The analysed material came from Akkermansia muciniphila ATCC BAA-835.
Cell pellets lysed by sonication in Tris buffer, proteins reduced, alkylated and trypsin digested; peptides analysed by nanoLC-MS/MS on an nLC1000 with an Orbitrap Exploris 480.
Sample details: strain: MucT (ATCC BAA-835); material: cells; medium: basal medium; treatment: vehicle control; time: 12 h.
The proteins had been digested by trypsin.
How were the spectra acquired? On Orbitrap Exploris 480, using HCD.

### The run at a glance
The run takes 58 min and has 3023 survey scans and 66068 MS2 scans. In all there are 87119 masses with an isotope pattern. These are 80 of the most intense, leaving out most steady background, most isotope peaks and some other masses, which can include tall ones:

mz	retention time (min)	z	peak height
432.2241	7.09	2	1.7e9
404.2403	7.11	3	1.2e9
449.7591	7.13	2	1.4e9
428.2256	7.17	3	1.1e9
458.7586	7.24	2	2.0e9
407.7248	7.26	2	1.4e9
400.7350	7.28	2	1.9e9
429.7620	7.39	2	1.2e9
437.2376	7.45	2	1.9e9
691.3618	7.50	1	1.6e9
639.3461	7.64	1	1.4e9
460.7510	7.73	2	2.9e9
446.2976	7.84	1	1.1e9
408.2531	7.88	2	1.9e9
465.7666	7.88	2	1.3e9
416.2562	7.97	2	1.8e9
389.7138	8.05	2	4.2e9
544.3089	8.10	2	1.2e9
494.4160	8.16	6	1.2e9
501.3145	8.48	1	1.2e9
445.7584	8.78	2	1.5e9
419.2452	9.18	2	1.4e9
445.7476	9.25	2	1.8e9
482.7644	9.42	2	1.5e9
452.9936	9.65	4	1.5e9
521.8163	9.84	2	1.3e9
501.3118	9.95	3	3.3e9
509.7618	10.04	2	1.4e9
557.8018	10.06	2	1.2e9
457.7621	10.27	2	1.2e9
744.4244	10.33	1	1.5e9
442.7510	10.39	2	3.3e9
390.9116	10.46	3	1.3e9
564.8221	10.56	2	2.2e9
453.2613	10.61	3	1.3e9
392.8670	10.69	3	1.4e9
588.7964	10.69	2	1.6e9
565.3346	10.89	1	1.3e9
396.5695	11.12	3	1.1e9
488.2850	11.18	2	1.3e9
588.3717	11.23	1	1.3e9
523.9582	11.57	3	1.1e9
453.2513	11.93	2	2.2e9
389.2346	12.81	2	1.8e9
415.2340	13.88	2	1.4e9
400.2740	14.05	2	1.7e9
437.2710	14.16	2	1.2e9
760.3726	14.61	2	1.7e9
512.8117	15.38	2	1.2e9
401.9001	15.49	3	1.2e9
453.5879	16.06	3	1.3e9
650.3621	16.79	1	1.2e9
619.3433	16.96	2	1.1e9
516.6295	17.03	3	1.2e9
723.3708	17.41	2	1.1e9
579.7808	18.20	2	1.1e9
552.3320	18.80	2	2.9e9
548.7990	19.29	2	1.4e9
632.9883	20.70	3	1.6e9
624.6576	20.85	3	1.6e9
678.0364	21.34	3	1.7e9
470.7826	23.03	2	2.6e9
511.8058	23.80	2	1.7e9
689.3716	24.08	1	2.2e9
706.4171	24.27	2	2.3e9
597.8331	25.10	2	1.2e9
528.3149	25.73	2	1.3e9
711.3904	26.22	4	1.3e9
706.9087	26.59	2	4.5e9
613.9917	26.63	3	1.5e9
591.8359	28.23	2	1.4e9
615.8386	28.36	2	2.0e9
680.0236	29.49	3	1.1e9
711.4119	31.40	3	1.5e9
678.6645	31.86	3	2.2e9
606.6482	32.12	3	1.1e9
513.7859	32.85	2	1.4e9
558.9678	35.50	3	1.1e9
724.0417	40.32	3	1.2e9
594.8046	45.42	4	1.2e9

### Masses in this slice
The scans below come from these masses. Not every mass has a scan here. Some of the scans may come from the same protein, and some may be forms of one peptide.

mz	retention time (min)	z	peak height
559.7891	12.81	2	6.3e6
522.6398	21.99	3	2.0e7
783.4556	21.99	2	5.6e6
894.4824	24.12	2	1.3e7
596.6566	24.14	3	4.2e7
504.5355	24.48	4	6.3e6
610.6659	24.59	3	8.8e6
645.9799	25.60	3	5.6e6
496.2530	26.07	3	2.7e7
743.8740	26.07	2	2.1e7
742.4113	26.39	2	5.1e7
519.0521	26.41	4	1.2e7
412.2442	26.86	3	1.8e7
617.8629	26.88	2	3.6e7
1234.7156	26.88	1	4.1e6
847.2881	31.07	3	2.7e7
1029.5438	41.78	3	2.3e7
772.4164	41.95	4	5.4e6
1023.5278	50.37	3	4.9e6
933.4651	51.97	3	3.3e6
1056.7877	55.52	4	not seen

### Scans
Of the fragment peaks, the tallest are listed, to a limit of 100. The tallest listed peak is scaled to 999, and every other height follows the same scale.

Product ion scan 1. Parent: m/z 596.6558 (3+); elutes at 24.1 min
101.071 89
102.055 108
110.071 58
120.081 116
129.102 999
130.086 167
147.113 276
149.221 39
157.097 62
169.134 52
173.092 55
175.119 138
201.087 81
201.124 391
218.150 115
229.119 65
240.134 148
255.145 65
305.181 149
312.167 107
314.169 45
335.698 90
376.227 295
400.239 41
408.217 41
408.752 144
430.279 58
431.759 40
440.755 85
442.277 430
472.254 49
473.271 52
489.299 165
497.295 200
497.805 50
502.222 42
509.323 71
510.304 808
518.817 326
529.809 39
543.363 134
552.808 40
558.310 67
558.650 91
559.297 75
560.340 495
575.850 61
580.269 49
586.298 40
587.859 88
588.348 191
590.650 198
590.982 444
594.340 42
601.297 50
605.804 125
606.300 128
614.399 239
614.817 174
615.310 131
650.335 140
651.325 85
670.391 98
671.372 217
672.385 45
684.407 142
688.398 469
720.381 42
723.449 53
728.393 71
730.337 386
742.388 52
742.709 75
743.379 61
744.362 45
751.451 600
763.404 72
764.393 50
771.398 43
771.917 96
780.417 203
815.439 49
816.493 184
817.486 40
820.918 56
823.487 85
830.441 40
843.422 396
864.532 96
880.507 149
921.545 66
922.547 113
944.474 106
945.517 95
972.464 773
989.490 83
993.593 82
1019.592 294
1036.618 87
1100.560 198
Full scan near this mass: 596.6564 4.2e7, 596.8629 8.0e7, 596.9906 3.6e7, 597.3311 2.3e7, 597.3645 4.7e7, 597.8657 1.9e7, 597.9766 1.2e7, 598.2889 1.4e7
Call: DISREELEKQALASAK
Match confidence: very high, 99%
Could also be: none close
Source protein: Leucine--tRNA ligase (leuS, B2UM29)
Ion assignments:
imm. Q: 101.071
imm. E: 102.055
y1-H2O: 129.102
y1-NH3: 130.086
y1: 147.113
a2: 201.124
y2: 218.150
b2: 229.119
y3: 305.181
y7-H2O++: 335.698
y8-NH3++: 400.239
y8++: 408.752
b4: 472.254
y9++: 473.271
y5: 489.299
internal SREE: 502.222
y10++: 529.809
y15+++: 558.310
y15+++ 13C: 558.650
y6: 560.340
precursor-H2O+++: 590.650
precursor-NH3+++: 590.982
y11++: 594.340
b5: 601.297
b10-H2O++: 605.804
b10-NH3++: 606.300
b10++: 614.817
b11++: 650.335
y7-H2O: 670.391
y7-NH3: 671.372
y7: 688.398
y13-NH3++: 728.393
b6: 730.337
b13++: 742.388
y14-NH3++: 771.917
y14++: 780.417
y8: 816.493
b7: 843.422
a8: 944.474
b8: 972.464
b9: 1100.560
Probable co-eluting peptide: AELEHALALAR (2+, m/z 597.34): y1 175.119, b2 201.087, b3 314.169, y4 430.279, y5 543.363, b5 580.269, y6 614.399, b7 764.393

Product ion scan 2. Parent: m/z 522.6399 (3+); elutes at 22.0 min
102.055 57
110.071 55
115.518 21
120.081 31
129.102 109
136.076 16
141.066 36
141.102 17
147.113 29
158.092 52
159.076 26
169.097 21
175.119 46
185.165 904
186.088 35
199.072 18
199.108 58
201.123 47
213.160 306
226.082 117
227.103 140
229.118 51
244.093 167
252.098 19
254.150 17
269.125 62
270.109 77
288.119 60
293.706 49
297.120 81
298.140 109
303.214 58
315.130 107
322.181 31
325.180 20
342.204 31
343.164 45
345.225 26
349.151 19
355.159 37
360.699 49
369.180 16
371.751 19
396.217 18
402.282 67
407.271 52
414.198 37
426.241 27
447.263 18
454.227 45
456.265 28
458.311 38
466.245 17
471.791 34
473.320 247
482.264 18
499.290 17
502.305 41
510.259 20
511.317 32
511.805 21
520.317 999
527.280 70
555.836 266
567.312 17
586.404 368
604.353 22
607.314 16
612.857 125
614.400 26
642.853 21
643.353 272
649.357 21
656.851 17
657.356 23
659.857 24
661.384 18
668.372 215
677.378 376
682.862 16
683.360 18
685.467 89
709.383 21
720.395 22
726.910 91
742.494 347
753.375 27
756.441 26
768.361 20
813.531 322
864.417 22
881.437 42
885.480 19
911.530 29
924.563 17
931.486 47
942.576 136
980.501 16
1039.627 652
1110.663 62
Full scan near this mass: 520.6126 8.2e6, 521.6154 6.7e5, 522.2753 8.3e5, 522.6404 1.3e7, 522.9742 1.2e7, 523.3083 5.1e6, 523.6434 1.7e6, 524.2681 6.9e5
Call: LVENAPEAGVLAVRK
Match confidence: very high, 99%
Could also be: none close
Source protein: Leucine--tRNA ligase (leuS, B2UM29)
Ion assignments:
imm. E: 102.055
y1-H2O: 129.102
internal AP-CO: 141.102
y1: 147.113
internal NA-CO: 158.092
internal AP: 169.097
a2: 185.165
internal NA: 186.088
internal PE-CO: 199.108
internal VE-CO: 201.123
b2: 213.160
internal EN-H2O: 226.082
internal PE: 227.103
internal VE: 229.118
internal EN: 244.093
y5++: 293.706
internal ENA-H2O: 297.120
internal APE: 298.140
y2: 303.214
internal ENA: 315.130
b3: 342.204
internal VEN: 343.164
internal PEAG: 355.159
internal APEA: 369.180
y7++: 371.751
y3: 402.282
y8++: 407.271
internal VENA: 414.198
internal PEAGV: 454.227
y9++: 471.791
y4: 473.320
a5: 499.290
b5-NH3: 510.259
y10-NH3++: 511.805
y10++: 520.317
b5: 527.280
y11++: 555.836
internal PEAGVL: 567.312
y5: 586.404
b6-NH3: 607.314
y12++: 612.857
y13-H2O++: 668.372
y13++: 677.378
y6: 685.467
y14++: 726.910
y7: 742.494
b7: 753.375
y8: 813.531
b9-NH3: 864.417
b9: 881.437
y9-H2O: 924.563
y9: 942.576
b10: 980.501
y10: 1039.627
y11: 1110.663

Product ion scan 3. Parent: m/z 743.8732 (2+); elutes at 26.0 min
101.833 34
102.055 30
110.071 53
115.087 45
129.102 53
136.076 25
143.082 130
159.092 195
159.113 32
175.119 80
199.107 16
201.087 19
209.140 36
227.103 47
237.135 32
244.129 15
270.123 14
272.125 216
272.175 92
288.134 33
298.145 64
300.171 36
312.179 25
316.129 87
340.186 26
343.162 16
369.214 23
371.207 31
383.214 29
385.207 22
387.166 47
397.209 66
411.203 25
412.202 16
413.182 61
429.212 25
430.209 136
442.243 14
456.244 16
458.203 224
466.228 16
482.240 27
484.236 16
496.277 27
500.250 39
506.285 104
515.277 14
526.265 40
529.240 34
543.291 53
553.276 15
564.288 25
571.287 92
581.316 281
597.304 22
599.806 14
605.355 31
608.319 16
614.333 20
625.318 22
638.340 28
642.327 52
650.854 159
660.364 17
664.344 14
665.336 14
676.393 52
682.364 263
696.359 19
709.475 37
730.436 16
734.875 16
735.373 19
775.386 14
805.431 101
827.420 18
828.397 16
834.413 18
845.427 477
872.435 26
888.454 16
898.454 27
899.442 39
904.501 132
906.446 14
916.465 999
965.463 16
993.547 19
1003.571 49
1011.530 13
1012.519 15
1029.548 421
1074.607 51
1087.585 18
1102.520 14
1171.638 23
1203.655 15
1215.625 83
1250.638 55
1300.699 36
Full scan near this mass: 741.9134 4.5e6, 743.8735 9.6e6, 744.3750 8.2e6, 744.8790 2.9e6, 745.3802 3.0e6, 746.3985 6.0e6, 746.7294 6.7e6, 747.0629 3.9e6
Call: AAEWIAYTPTAHR
Match confidence: high, 90%
Could also be: none close
Source protein: Leucine--tRNA ligase (leuS, B2UM29)
Ion assignments:
imm. E: 102.055
imm. H: 110.071
a2: 115.087
imm. Y: 136.076
b2: 143.082
imm. W: 159.092
y1: 175.119
internal TP: 199.107
internal AE: 201.087
a3: 244.129
b3: 272.125
internal WI-CO: 272.175
internal EW-CO: 288.134
internal WI: 300.171
y2: 312.179
internal EW: 316.129
internal WIA: 371.207
y3: 383.214
internal AEW: 387.166
internal EWI-H2O: 411.203
internal EWI: 429.212
a4: 430.209
b4: 458.203
internal AEWI: 500.250
y9++: 515.277
a5: 543.291
b5-H2O: 553.276
y5-NH3: 564.288
b5: 571.287
y5: 581.316
y10-NH3++: 599.806
y10++: 608.319
a6: 614.333
b6: 642.327
y6-NH3: 665.336
y6: 682.364
precursor-H2O++: 734.875
precursor-H2O++ 13C: 735.373
y7-H2O: 827.420
y7-NH3: 828.397
y7: 845.427
y8-H2O: 898.454
y8-NH3: 899.442
b8: 906.446
y8: 916.465
y9-H2O: 1011.530
y9-NH3: 1012.519
y9: 1029.548
y10: 1215.625

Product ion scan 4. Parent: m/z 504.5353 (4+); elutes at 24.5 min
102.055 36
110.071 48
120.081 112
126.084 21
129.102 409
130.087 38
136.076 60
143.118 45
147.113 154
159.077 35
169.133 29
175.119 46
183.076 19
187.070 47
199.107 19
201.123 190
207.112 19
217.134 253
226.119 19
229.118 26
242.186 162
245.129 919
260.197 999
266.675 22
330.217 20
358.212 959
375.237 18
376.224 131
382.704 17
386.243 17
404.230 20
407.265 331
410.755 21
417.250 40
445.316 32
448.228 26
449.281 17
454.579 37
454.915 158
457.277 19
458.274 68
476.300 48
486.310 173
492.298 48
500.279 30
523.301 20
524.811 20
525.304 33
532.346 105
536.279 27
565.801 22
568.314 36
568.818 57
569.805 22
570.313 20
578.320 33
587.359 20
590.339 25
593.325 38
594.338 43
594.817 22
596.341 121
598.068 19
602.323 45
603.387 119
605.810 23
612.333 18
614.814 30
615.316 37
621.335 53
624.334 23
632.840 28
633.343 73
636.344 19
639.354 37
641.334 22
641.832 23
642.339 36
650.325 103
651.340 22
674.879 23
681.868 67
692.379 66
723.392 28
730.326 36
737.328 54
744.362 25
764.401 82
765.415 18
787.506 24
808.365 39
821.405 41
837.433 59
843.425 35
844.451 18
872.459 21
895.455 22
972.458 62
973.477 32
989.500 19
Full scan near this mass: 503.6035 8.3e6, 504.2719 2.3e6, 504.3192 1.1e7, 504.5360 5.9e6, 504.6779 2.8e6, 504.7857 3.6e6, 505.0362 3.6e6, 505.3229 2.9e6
Compared with scan 1, the neutral mass is about 227.17 Da heavier. Recurring here: scan 1's b2, b6, b7, b8, b10++, b11++ and y1. Moved by the same mass: scan 1's y2 to 445.316 (y4 here), y3 to 532.346 (y5 here), y6 to 787.506 (y8 here).
Call: DISREELEKQALASAKVK
Match confidence: high, 90%
Could also be: none close
Source protein: Leucine--tRNA ligase (leuS, B2UM29)
Ion assignments:
imm. E: 102.055
y1-H2O: 129.102
y1-NH3: 130.087
y1: 147.113
a2: 201.123
b2: 229.118
y5++: 266.675
y4: 445.316
y9-H2O++: 449.281
precursor-NH3++++: 500.279
y5: 532.346
y16+++: 596.341
y6: 603.387
b10-H2O++: 605.810
b10++: 614.814
b10++ 13C: 615.316
b11-H2O++: 641.334
b11-H2O++ 13C: 641.832
b11++: 650.325
b6: 730.326
y8: 787.506
b7: 843.425
b8: 972.458

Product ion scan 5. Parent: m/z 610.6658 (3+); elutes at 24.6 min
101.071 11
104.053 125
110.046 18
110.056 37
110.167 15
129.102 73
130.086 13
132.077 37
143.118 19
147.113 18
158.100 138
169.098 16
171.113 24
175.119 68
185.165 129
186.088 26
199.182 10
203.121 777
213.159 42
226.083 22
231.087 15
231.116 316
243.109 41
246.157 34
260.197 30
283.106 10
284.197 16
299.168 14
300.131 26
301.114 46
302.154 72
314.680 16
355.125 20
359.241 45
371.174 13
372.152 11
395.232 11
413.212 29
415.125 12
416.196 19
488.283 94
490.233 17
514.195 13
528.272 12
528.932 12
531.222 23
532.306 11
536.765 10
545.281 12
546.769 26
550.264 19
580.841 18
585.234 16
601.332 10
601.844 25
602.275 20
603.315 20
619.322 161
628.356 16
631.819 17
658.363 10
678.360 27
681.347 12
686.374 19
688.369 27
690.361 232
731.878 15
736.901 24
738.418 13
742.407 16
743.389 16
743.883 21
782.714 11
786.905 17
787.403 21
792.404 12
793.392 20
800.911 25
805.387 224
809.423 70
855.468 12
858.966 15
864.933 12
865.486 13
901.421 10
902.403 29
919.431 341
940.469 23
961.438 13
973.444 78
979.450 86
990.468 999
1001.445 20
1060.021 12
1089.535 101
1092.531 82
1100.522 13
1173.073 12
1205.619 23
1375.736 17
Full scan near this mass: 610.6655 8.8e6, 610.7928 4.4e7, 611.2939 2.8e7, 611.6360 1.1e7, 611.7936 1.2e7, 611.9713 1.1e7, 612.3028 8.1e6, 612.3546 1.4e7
Call: LVNQGLILGEDGQKMSK
Match confidence: high, 90%
Could also be: none close
Source protein: Leucine--tRNA ligase (leuS, B2UM29)
Ion assignments:
imm. Q: 101.071
imm. M: 104.053
y1-H2O: 129.102
y1-NH3: 130.086
y1: 147.113
a2: 185.165
b2: 213.159
y9++: 490.233
y10++: 546.769
y11++: 603.315
y6: 678.360
y13++: 688.369
y14-H2O++: 743.389
y14-NH3++: 743.883
y7: 793.392
y15-NH3++: 800.911
y15++: 809.423
y16++: 858.966
y9-H2O: 961.438
y9: 979.450
y10: 1092.531
y11: 1205.619
y13: 1375.736
Probable co-eluting peptide: MVANDAMELAR (2+, m/z 610.79): y1 175.119, b2 231.116, y2 246.157, b3 302.154, y3 359.241, b4 416.196, y4 488.283, b5 531.222, y5 619.322, y6 690.361, y7 805.387, y8 919.431, y9 990.468, y10 1089.535

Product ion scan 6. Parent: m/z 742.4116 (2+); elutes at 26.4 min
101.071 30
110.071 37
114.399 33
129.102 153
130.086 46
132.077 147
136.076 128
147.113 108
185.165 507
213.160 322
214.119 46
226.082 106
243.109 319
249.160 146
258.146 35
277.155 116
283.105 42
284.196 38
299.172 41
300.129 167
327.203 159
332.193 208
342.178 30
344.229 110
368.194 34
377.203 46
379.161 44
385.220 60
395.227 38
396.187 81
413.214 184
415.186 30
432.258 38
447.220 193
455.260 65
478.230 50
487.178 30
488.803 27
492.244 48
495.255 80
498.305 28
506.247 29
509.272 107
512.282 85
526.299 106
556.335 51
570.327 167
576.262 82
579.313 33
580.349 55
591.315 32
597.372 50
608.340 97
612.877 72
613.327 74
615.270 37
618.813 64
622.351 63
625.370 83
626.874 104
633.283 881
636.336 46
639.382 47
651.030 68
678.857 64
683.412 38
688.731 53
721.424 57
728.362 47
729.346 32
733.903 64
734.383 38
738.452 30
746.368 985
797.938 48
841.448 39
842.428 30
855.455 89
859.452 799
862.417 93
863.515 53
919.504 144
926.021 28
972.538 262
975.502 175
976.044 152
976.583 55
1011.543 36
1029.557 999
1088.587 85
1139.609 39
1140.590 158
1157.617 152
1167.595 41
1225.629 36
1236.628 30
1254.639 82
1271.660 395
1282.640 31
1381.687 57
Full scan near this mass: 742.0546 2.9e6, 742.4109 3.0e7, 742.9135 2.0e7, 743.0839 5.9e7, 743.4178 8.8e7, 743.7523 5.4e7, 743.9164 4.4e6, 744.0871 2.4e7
Relative to scan 5, the neutral mass is about 346.17 Da lighter. The peaks in common include scan 5's b2 and y1. Moved by the same mass: that scan's y6 to 332.193 (y3 here), y7 to 447.220 (y4 here), y9 to 633.283 (y6 here), y10 to 746.368 (y7 here), y11 to 859.452 (y8 here).
Call: LVNQGLILGEDGQK
Match confidence: very high, 99%
Could also be: none close
Source protein: Leucine--tRNA ligase (leuS, B2UM29)
Ion assignments:
imm. Q: 101.071
y1-H2O: 129.102
y1-NH3: 130.086
y1: 147.113
a2: 185.165
b2: 213.160
internal VN: 214.119
internal NQ: 243.109
y2-NH3: 258.146
internal GLI: 284.196
internal QGL: 299.172
internal NQG: 300.129
b3: 327.203
y3: 332.193
internal VNQ: 342.178
internal NQGL: 413.214
internal LGED: 415.186
y4: 447.220
b4: 455.260
b5-NH3: 495.255
b5: 512.282
y5: 576.262
y11++: 579.313
a6: 597.372
b6-NH3: 608.340
y6-H2O: 615.270
b6: 625.370
y6: 633.283
y12++: 636.336
b7-NH3: 721.424
y7-H2O: 728.362
y7-NH3: 729.346
precursor-NH3++: 733.903
b7: 738.452
y7: 746.368
y8-H2O: 841.448
y8-NH3: 842.428
y8: 859.452
y9: 972.538
y10-H2O: 1011.543
y10: 1029.557
y11-H2O: 1139.609
y11-NH3: 1140.590
y11: 1157.617
y12-NH3: 1254.639
y12: 1271.660
Probable co-eluting peptide: YLLKDKAGIHIINLEETEK (3+, m/z 743.08): b2 277.155, y3 377.203, y4 506.247, y7 862.417, y8 975.502, y9 1088.587

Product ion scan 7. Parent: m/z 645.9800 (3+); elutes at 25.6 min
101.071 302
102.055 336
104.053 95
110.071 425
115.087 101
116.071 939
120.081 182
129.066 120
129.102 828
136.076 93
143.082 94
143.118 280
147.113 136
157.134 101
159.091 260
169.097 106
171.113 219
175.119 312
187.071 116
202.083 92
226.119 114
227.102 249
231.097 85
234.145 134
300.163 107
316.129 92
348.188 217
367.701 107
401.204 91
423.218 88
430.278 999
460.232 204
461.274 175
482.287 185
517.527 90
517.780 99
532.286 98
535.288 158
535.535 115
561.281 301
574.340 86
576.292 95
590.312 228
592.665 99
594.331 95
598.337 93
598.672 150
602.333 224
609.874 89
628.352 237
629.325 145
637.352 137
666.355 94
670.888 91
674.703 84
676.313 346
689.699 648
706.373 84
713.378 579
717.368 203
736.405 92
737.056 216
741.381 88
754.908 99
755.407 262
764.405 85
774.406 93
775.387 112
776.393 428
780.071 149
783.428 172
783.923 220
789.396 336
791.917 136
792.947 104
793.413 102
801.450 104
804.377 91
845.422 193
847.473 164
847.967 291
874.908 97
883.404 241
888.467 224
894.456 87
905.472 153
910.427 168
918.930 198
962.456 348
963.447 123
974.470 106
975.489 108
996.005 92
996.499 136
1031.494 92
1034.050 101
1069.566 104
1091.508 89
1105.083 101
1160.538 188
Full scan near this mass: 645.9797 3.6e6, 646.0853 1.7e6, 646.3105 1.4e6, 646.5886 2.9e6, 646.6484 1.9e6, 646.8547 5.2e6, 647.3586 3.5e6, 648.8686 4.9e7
Call: VAFRENQEGEWEINSK
Match confidence: very high, 99%
Could also be: none close
Source protein: Leucine--tRNA ligase (leuS, B2UM29)
Ion assignments:
imm. Q: 101.071
imm. E: 102.055
imm. F: 120.081
y1-H2O: 129.102
a2: 143.118
y1: 147.113
imm. W: 159.091
b2: 171.113
y2: 234.145
y3: 348.188
b7++: 423.218
y4: 461.274
y5: 590.312
b6: 717.368
y6: 776.393
b7: 845.422
y14++: 883.404
y15++: 918.930
y8: 962.456
b8: 974.470
b9: 1031.494
y9: 1091.508
b10: 1160.538
Probable co-eluting peptide: VADRLIGEGRVEVNGKVIDTPGMR (4+, m/z 646.10): y1 175.119, y4 460.232, y5 561.281, y6 676.313, y7 789.396, y8 888.467

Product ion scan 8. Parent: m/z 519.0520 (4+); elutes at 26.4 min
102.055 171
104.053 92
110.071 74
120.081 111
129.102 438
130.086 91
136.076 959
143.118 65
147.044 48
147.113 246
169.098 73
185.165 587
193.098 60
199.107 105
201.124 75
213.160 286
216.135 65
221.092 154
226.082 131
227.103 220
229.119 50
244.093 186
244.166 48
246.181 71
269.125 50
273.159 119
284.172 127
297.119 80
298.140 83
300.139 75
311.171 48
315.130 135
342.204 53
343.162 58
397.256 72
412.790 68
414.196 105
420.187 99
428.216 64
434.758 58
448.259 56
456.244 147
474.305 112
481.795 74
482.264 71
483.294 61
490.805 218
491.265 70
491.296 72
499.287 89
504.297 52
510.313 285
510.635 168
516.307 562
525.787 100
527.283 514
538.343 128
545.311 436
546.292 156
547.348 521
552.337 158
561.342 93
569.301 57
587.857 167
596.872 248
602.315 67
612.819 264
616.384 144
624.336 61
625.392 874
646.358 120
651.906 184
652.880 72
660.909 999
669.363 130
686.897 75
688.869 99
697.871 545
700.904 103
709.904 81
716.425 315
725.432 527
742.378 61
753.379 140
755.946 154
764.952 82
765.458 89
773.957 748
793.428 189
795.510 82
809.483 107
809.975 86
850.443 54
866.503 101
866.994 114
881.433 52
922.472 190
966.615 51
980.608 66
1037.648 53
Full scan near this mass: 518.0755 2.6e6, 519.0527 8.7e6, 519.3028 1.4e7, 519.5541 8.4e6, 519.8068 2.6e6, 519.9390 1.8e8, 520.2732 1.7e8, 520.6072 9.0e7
Compared with scan 2, this peptide measures about 507.28 Da heavier. Shared peaks include scan 2's b2, b3, b5, b7, b9 and y1. Moved by the same mass, divided by the ion's charge: that scan's y4 to 980.608 (y8 here), y5++ to 547.348 (y9++ here), y7++ to 625.392 (y11++ here), y8++ to 660.909 (y12++ here), y9++ to 725.432 (y13++ here).
Call: LVENAPEAGVLAVRKELHK
Match confidence: very high, 99%
Could also be: none close
Source protein: Leucine--tRNA ligase (leuS, B2UM29)
Ion assignments:
imm. E: 102.055
imm. H: 110.071
y1-H2O: 129.102
y1-NH3: 130.086
y1: 147.113
internal AP: 169.098
a2: 185.165
internal PE-CO: 199.107
internal VE-CO: 201.124
b2: 213.160
internal EN-H2O: 226.082
internal PE: 227.103
internal VE: 229.119
internal EN: 244.093
y2: 284.172
internal ENA-H2O: 297.119
internal APE: 298.140
internal ENA: 315.130
b3: 342.204
internal VEN: 343.162
y3: 397.256
internal VENA: 414.196
b4: 456.244
y8-H2O++: 481.795
y8++: 490.805
a5: 499.287
y14+++: 516.307
b5: 527.283
y9-H2O++: 538.343
y9++: 547.348
y11-H2O++: 616.384
b6: 624.336
y11++: 625.392
y12-H2O++: 651.906
y12++: 660.909
y13-H2O++: 716.425
y13++: 725.432
b7: 753.379
y14-H2O++: 764.952
y14-H2O++ 13C: 765.458
y14++: 773.957
y15++: 809.483
y16++: 866.503
b9: 881.433
y8: 980.608
Probable co-eluting peptide: YGLSSKEFTPAMVK (3+, m/z 519.94): b2 221.092, y2 246.181, y4 448.259, y5 545.311, y6 646.358, y7 793.428, y8 922.472

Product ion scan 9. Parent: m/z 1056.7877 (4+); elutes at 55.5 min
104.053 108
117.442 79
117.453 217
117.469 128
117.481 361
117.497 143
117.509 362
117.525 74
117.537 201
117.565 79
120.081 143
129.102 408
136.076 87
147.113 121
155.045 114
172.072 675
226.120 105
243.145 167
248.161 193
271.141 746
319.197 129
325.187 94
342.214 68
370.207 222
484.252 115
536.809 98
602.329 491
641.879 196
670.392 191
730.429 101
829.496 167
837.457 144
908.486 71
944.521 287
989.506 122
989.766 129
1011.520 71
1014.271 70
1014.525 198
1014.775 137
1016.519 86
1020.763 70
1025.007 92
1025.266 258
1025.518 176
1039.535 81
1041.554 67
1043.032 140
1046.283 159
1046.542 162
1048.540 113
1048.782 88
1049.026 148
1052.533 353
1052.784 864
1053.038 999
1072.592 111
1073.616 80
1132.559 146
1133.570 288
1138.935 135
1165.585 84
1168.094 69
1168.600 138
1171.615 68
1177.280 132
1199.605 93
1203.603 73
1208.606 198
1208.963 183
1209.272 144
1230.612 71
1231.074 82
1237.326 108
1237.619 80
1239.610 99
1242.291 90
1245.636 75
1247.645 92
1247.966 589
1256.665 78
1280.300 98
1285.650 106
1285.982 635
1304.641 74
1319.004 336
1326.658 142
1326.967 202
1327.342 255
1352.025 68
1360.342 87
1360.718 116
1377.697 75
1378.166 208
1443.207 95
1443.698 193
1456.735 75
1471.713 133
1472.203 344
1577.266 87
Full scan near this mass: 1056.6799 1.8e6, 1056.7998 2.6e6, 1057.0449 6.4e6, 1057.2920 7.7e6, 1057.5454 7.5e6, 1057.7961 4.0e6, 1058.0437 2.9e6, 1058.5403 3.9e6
Call: GNVVNPDDIVREYGADSLRLYEMFMGPLKDVKPWATK
Match confidence: high, 90%
Could also be: none close
Source protein: Leucine--tRNA ligase (leuS, B2UM29)
Ion assignments:
imm. M: 104.053
imm. F: 120.081
y1-H2O: 129.102
imm. Y: 136.076
y1: 147.113
b2-NH3: 155.045
b2: 172.072
a3: 243.145
y2: 248.161
b3: 271.141
y3: 319.197
a4: 342.214
b4: 370.207
b5: 484.252
y9++: 536.809
y5: 602.329
y11++: 641.879
y12++: 670.392
y6: 730.429
y7: 829.496
y21+++: 837.457
y8: 944.521
precursor-NH3++++: 1052.533
precursor-NH3++++ 13C: 1052.784
precursor-NH3++++ 13C2: 1053.038
b30+++: 1132.559
b31+++: 1165.585
y32+++: 1247.645
y33+++: 1285.650
b25++: 1443.207
b25++ 13C: 1443.698
b13: 1471.713

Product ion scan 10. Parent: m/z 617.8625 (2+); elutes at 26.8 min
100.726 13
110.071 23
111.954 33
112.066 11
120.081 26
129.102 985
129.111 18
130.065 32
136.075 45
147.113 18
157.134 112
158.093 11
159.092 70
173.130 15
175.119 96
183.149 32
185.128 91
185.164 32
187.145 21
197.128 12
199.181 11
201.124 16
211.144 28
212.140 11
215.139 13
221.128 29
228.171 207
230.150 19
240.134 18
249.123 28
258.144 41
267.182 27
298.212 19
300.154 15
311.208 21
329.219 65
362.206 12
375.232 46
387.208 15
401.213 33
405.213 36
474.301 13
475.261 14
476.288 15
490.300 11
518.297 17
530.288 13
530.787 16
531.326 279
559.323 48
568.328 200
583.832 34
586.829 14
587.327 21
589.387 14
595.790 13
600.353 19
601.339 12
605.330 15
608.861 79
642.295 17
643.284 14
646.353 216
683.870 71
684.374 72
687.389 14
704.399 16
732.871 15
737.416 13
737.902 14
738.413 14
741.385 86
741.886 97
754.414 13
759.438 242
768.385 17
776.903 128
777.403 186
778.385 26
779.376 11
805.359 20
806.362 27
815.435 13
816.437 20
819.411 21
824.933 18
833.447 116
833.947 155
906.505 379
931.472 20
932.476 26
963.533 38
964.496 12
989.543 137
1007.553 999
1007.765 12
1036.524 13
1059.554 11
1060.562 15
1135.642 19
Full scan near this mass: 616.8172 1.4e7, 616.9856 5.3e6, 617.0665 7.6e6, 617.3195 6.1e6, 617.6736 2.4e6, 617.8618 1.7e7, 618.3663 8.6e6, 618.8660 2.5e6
Call: VKTFLDGVTVR
Match confidence: very high, 99%
Could also be: none close
Source protein: Leucine--tRNA ligase (leuS, B2UM29)
Ion assignments:
imm. F: 120.081
y1-NH3: 158.093
internal VT-CO: 173.130
y1: 175.119
internal VT: 201.124
b2-NH3: 211.144
internal KT-H2O: 212.140
internal TF-CO: 221.128
b2: 228.171
internal KT: 230.150
internal GVT-H2O: 240.134
internal TF: 249.123
internal GVT: 258.144
b3-H2O: 311.208
b3: 329.219
internal TFL: 362.206
y3: 375.232
y4: 474.301
b4: 476.288
internal KTFL: 490.300
y5: 531.326
y10-H2O++: 559.323
y10++: 568.328
precursor-H2O++: 608.861
y6: 646.353
b6: 704.399
y7: 759.438
y8: 906.505
y9-H2O: 989.543
y9: 1007.553
y10: 1135.642
Probable co-eluting peptide: AQRDNGYWTSLLKDSQAKPER (4+, m/z 616.57): y3 401.213, b6 642.295, b7 805.359, y7 815.435

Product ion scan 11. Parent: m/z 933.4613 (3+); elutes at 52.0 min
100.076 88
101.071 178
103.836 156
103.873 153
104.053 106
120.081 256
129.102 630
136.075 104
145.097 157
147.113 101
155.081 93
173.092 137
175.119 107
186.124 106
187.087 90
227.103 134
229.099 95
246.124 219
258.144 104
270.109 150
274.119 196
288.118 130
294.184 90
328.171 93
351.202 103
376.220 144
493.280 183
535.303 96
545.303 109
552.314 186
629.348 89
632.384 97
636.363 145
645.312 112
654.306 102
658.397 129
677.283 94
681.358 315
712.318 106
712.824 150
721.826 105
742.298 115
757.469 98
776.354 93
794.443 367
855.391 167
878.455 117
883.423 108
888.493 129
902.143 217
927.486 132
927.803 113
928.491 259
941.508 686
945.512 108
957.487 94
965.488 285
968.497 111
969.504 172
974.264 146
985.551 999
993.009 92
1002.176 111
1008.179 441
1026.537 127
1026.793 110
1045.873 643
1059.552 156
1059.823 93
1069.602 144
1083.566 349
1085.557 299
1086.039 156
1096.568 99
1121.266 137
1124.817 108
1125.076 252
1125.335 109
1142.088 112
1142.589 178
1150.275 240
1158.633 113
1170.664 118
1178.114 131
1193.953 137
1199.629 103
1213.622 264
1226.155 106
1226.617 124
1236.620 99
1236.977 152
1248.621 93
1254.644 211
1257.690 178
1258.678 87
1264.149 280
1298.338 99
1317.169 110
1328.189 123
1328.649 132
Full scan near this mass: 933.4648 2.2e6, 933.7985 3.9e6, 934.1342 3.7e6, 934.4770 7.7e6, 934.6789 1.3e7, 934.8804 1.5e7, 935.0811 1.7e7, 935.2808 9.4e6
Call: SWPEWEEALLEENTVPMVIQVNGK
Match confidence: high, 90%
Could also be: none close
Source protein: Leucine--tRNA ligase (leuS, B2UM29)
Ion assignments:
imm. Q: 101.071
imm. M: 104.053
y1-H2O: 129.102
y1: 147.113
y2-H2O: 186.124
a2: 246.124
b2: 274.119
y9++: 493.280
y5: 545.303
y6: 658.397
y7: 757.469
y8: 888.493
precursor-NH3+++: 927.803
y9: 985.551
y22-NH3++: 1254.644

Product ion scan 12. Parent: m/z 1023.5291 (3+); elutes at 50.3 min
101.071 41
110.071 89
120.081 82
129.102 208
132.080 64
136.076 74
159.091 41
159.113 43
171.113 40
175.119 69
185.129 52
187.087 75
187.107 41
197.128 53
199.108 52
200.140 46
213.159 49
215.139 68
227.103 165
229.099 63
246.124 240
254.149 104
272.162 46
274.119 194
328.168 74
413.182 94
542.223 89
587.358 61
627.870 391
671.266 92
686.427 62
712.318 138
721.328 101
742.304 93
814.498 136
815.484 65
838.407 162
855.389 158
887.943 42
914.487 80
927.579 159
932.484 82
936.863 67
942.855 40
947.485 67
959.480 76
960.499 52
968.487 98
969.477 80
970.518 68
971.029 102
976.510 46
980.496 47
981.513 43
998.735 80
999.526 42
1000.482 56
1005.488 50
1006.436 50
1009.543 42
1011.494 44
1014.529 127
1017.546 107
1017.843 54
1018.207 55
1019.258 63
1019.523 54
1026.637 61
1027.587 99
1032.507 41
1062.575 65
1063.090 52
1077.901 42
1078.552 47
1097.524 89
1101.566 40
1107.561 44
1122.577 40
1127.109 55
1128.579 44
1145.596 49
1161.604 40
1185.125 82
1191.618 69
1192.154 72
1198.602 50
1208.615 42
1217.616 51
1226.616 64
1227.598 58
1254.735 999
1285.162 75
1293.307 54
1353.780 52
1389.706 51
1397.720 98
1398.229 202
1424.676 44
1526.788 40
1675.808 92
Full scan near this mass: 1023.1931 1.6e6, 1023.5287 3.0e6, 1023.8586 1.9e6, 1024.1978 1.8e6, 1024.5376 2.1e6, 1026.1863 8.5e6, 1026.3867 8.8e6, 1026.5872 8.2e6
Call: SWPEWEEALLEENTVPMVIQVNGKLR selected as M+1
Match confidence: high, 90%
Could also be: SWPEWEEALLEEN(deam)TVPMVIQVNGKLR (very low, 5%)
Source protein: Leucine--tRNA ligase (leuS, B2UM29)
Ion assignments (top candidate):
imm. Q: 101.071
imm. W: 159.091
y1: 175.119
y3-NH3++: 200.140
a2: 246.124
b2: 274.119
internal VPM: 328.168
internal WPE: 413.182
internal PEWE: 542.223
y5: 587.358
y11++: 627.870
internal PEWEE: 671.266
y6: 686.427
internal PEWEEA: 742.304
y7: 814.498
y8: 927.579
y17++: 970.518
y9: 1026.637
y19++: 1062.575
y20++: 1127.109
y21++: 1191.618
y11: 1254.735
y12: 1353.780
y24++: 1397.720
y24++ 13C: 1398.229

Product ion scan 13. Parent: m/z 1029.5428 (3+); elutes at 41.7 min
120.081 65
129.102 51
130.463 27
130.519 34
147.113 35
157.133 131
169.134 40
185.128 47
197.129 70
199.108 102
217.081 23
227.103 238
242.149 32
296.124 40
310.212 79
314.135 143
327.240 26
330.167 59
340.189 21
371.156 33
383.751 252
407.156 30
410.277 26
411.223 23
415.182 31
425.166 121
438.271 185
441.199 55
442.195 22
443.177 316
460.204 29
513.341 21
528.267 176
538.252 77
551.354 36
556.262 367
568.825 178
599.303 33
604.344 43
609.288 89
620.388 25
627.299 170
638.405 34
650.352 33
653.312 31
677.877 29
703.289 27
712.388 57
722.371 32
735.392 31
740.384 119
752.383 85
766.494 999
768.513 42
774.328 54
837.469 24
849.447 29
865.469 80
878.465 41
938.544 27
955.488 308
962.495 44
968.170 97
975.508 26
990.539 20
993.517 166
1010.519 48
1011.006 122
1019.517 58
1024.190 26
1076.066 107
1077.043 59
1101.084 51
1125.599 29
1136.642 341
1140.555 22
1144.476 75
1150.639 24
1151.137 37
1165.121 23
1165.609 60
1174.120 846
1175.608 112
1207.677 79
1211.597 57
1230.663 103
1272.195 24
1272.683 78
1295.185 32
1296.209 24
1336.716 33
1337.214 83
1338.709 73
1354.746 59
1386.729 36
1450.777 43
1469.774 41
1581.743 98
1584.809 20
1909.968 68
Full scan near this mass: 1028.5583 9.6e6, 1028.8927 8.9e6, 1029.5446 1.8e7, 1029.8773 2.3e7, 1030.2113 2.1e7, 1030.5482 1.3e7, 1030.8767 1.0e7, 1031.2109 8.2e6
Call: ALPESELPVLQPDLDDFAPTGDPRGPLVK
Match confidence: very high, 99%
Could also be: none close
Source protein: Leucine--tRNA ligase (leuS, B2UM29)
Ion assignments:
imm. F: 120.081
y1-H2O: 129.102
y1: 147.113
a2: 157.133
internal PV-CO: 169.134
b2: 185.128
internal PV: 197.129
internal PT: 199.108
internal ES: 217.081
internal PE: 227.103
internal LQ: 242.149
internal PES-H2O: 296.124
internal LPV: 310.212
internal PES: 314.135
internal SEL: 330.167
internal LPE: 340.189
internal PTGD: 371.156
y7++: 383.751
b4: 411.223
internal PVLQ: 438.271
internal PDLD: 441.199
internal PESE: 443.177
y5: 513.341
internal PESEL: 556.262
y11++: 568.825
a6: 599.303
y12++: 604.344
b6-H2O: 609.288
internal PRGPLV: 620.388
b6: 627.299
internal PVLQPD: 650.352
internal PESELP: 653.312
y13++: 677.877
internal PDLDDF: 703.289
a7: 712.388
b7-H2O: 722.371
y14++: 735.392
b7: 740.384
y7: 766.494
y16++: 849.447
y9: 938.544
y18++: 955.488
y27+++: 968.170
y19-H2O++: 1010.519
y19-NH3++: 1011.006
y19++: 1019.517
y20++: 1076.066
y21++: 1125.599
y11: 1136.642
y22-H2O++: 1165.121
y22-NH3++: 1165.609
y22++: 1174.120
y12: 1207.677
y23++: 1230.663
y24++: 1295.185
y25++: 1338.709
y13: 1354.746
y14: 1469.774
y15: 1584.809
y18: 1909.968

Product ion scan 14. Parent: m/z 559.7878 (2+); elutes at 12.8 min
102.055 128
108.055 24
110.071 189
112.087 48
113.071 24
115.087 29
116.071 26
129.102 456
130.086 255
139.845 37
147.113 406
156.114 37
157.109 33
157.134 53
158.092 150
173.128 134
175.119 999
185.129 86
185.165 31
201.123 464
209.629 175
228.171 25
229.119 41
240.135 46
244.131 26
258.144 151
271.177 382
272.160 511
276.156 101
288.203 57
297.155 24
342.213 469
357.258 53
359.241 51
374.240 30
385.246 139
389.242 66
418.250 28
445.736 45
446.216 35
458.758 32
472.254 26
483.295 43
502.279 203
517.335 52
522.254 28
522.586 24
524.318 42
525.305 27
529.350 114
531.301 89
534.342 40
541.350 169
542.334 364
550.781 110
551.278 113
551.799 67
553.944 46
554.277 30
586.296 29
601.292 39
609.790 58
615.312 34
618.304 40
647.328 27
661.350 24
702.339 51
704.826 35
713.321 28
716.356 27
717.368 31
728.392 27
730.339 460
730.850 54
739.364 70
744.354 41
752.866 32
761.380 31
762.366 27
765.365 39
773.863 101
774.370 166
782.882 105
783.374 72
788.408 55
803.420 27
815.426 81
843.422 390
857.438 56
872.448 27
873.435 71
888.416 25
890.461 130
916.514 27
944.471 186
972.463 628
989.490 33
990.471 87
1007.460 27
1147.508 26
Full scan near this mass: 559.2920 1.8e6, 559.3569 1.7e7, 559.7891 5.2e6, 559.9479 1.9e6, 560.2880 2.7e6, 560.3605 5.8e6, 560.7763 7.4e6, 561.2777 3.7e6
Relative to scan 1, the neutral mass is about 669.38 Da lighter. The peaks in common include that scan's b2, b4, b5, b6, b7, b8 and y1. Shifted by that mass, divided by the ion's charge: that scan's y14++ to 445.736 (y7++ here).
Call: DISREELEK
Match confidence: very high, 99%
Could also be: none close
Source protein: Leucine--tRNA ligase (leuS, B2UM29)
Ion assignments:
imm. E: 102.055
imm. R-NH3: 112.087
y1-H2O: 129.102
y1-NH3: 130.086
y1: 147.113
a2: 201.123
b2: 229.119
y2-H2O: 258.144
y2: 276.156
y3: 389.242
y7++: 445.736
b4: 472.254
y8++: 502.279
precursor-H2O++: 550.781
precursor-NH3++: 551.278
b5: 601.292
y5: 647.328
a6: 702.339
b6-NH3: 713.321
b6: 730.339
y6: 803.420
a7: 815.426
b7: 843.422
y7-H2O: 872.448
y7-NH3: 873.435
y7: 890.461
a8: 944.471
b8: 972.463

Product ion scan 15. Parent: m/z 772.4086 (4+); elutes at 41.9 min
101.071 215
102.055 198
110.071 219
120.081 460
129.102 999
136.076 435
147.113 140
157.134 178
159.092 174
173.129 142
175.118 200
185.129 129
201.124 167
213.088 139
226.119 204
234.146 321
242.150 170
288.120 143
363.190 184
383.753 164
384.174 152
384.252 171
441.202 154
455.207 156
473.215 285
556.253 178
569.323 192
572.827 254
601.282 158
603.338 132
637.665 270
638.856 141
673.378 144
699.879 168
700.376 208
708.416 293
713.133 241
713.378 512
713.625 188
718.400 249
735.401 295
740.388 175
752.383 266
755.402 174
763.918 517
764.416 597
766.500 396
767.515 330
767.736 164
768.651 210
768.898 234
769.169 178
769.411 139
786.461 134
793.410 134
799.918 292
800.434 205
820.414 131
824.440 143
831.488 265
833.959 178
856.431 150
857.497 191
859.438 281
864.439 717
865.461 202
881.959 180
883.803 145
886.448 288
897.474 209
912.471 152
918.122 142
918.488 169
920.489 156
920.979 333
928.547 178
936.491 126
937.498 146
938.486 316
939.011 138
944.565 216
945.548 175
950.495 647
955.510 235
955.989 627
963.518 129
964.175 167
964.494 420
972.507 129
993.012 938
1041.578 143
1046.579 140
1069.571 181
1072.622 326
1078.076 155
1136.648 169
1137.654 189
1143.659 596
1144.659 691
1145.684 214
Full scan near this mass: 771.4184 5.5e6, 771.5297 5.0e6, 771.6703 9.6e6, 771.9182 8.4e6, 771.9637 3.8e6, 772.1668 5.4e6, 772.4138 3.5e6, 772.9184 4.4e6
Same neutral mass as scan 13, at another charge and at about the same time. The peaks in common include scan 13's b2, b7, y1, y7, y7++, y11 and y14++.
Call: ALPESELPVLQPDLDDFAPTGDPRGPLVK
Match confidence: high, 90%
Could also be: none close
Source protein: Leucine--tRNA ligase (leuS, B2UM29)
Ion assignments:
imm. Q: 101.071
imm. E: 102.055
imm. F: 120.081
y1-H2O: 129.102
y1: 147.113
a2: 157.134
b2: 185.129
y7++: 383.753
y14++: 735.401
b7: 740.388
y7: 766.500
b9-H2O: 918.488
y11: 1136.648
y11 13C: 1137.654

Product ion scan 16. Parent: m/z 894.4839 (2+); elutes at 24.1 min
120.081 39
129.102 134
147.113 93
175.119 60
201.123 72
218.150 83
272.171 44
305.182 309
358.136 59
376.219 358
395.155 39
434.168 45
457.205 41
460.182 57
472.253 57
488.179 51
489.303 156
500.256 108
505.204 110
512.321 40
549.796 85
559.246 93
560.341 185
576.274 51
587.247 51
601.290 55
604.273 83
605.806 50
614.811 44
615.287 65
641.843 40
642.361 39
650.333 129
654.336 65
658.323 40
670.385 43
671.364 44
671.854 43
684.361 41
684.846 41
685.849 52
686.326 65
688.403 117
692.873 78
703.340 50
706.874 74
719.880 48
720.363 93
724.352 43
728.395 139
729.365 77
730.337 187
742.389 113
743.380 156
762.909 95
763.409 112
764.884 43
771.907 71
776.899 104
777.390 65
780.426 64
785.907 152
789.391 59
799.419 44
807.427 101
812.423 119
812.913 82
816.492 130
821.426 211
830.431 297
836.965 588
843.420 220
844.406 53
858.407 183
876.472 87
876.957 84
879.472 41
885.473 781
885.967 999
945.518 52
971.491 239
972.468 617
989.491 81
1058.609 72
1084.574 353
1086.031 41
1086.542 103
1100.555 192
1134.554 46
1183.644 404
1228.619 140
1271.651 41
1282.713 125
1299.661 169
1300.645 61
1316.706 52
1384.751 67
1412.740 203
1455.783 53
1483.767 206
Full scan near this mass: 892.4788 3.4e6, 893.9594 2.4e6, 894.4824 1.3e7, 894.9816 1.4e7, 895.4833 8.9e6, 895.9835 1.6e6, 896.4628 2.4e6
Same neutral mass as scan 1, in a different charge state and at about the same time. Recurring here: that scan's y1, y2, y3, y5, y6, y7, y8 and y14++.
Call: DISREELEKQALASAK
Match confidence: very high, 99%
Could also be: none close
Source protein: Leucine--tRNA ligase (leuS, B2UM29)
Ion assignments:
y1-H2O: 129.102
y1: 147.113
a2: 201.123
y2: 218.150
y3: 305.182
y4: 376.219
b4: 472.253
y5: 489.303
y6: 560.341
b5: 601.290
b10-H2O++: 605.806
b10++: 614.811
b11++: 650.333
y7-H2O: 670.385
y7-NH3: 671.364
y7: 688.403
b12++: 706.874
y13-NH3++: 728.395
b6: 730.337
b13++: 742.389
y14-NH3++: 771.907
b14-H2O++: 776.899
b14-NH3++: 777.390
y14++: 780.426
b14++: 785.907
b15-H2O++: 812.423
b15-NH3++: 812.913
y8: 816.492
b15++: 821.426
y15++: 836.965
b7: 843.420
precursor-H2O++: 885.473
precursor-NH3++: 885.967
b8: 972.468
y10: 1058.609
b9: 1100.555
b10: 1228.619
a11: 1271.651
b11: 1299.661
y12: 1316.706
a12: 1384.751
b12: 1412.740
y13-NH3: 1455.783
b13: 1483.767
Probable co-eluting peptide: FDGNAVVIIDKDNNPR (2+, m/z 893.96): y1 175.119, y2 272.171, b4 434.168, y4 500.256, b5 505.204, b6 604.273, y5 615.287, b7 703.340, y6 743.380, y7 858.407, y8 971.491, y9 1084.574, y10 1183.644, y11 1282.713

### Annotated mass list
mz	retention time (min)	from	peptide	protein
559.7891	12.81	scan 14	DISREELEK	leuS
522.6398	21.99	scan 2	LVENAPEAGVLAVRK	leuS
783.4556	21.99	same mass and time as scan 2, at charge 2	LVENAPEAGVLAVRK	leuS
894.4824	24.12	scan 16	DISREELEKQALASAK	leuS
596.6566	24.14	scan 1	DISREELEKQALASAK	leuS
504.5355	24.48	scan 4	DISREELEKQALASAKVK	leuS
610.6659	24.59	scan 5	LVNQGLILGEDGQKMSK	leuS
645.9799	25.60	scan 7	VAFRENQEGEWEINSK	leuS
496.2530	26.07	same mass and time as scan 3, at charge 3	AAEWIAYTPTAHR	leuS
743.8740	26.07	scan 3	AAEWIAYTPTAHR	leuS
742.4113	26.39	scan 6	LVNQGLILGEDGQK	leuS
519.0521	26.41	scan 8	LVENAPEAGVLAVRKELHK	leuS
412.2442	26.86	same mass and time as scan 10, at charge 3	VKTFLDGVTVR	leuS
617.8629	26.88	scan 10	VKTFLDGVTVR	leuS
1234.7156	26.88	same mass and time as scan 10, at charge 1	VKTFLDGVTVR	leuS
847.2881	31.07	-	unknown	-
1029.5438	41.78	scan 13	ALPESELPVLQPDLDDFAPTGDPRGPLVK	leuS
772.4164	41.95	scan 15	ALPESELPVLQPDLDDFAPTGDPRGPLVK	leuS
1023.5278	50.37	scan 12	SWPEWEEALLEENTVPMVIQVNGKLR selected as M+1	leuS
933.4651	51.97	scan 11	SWPEWEEALLEENTVPMVIQVNGK	leuS
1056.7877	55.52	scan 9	GNVVNPDDIVREYGADSLRLYEMFMGPLKDVKPWATK	leuS

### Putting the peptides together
- Scans 1, 2, 3, 4, 5, 6, 7, 8, 9, 10, 11, 12, 13, 14, 15 and 16: 14 peptides of Leucine--tRNA ligase (leuS, B2UM29). These scans cover residues 476-517, 602-618, 621-657, 672-706, 783-808 and 816-842 of its 857 residues.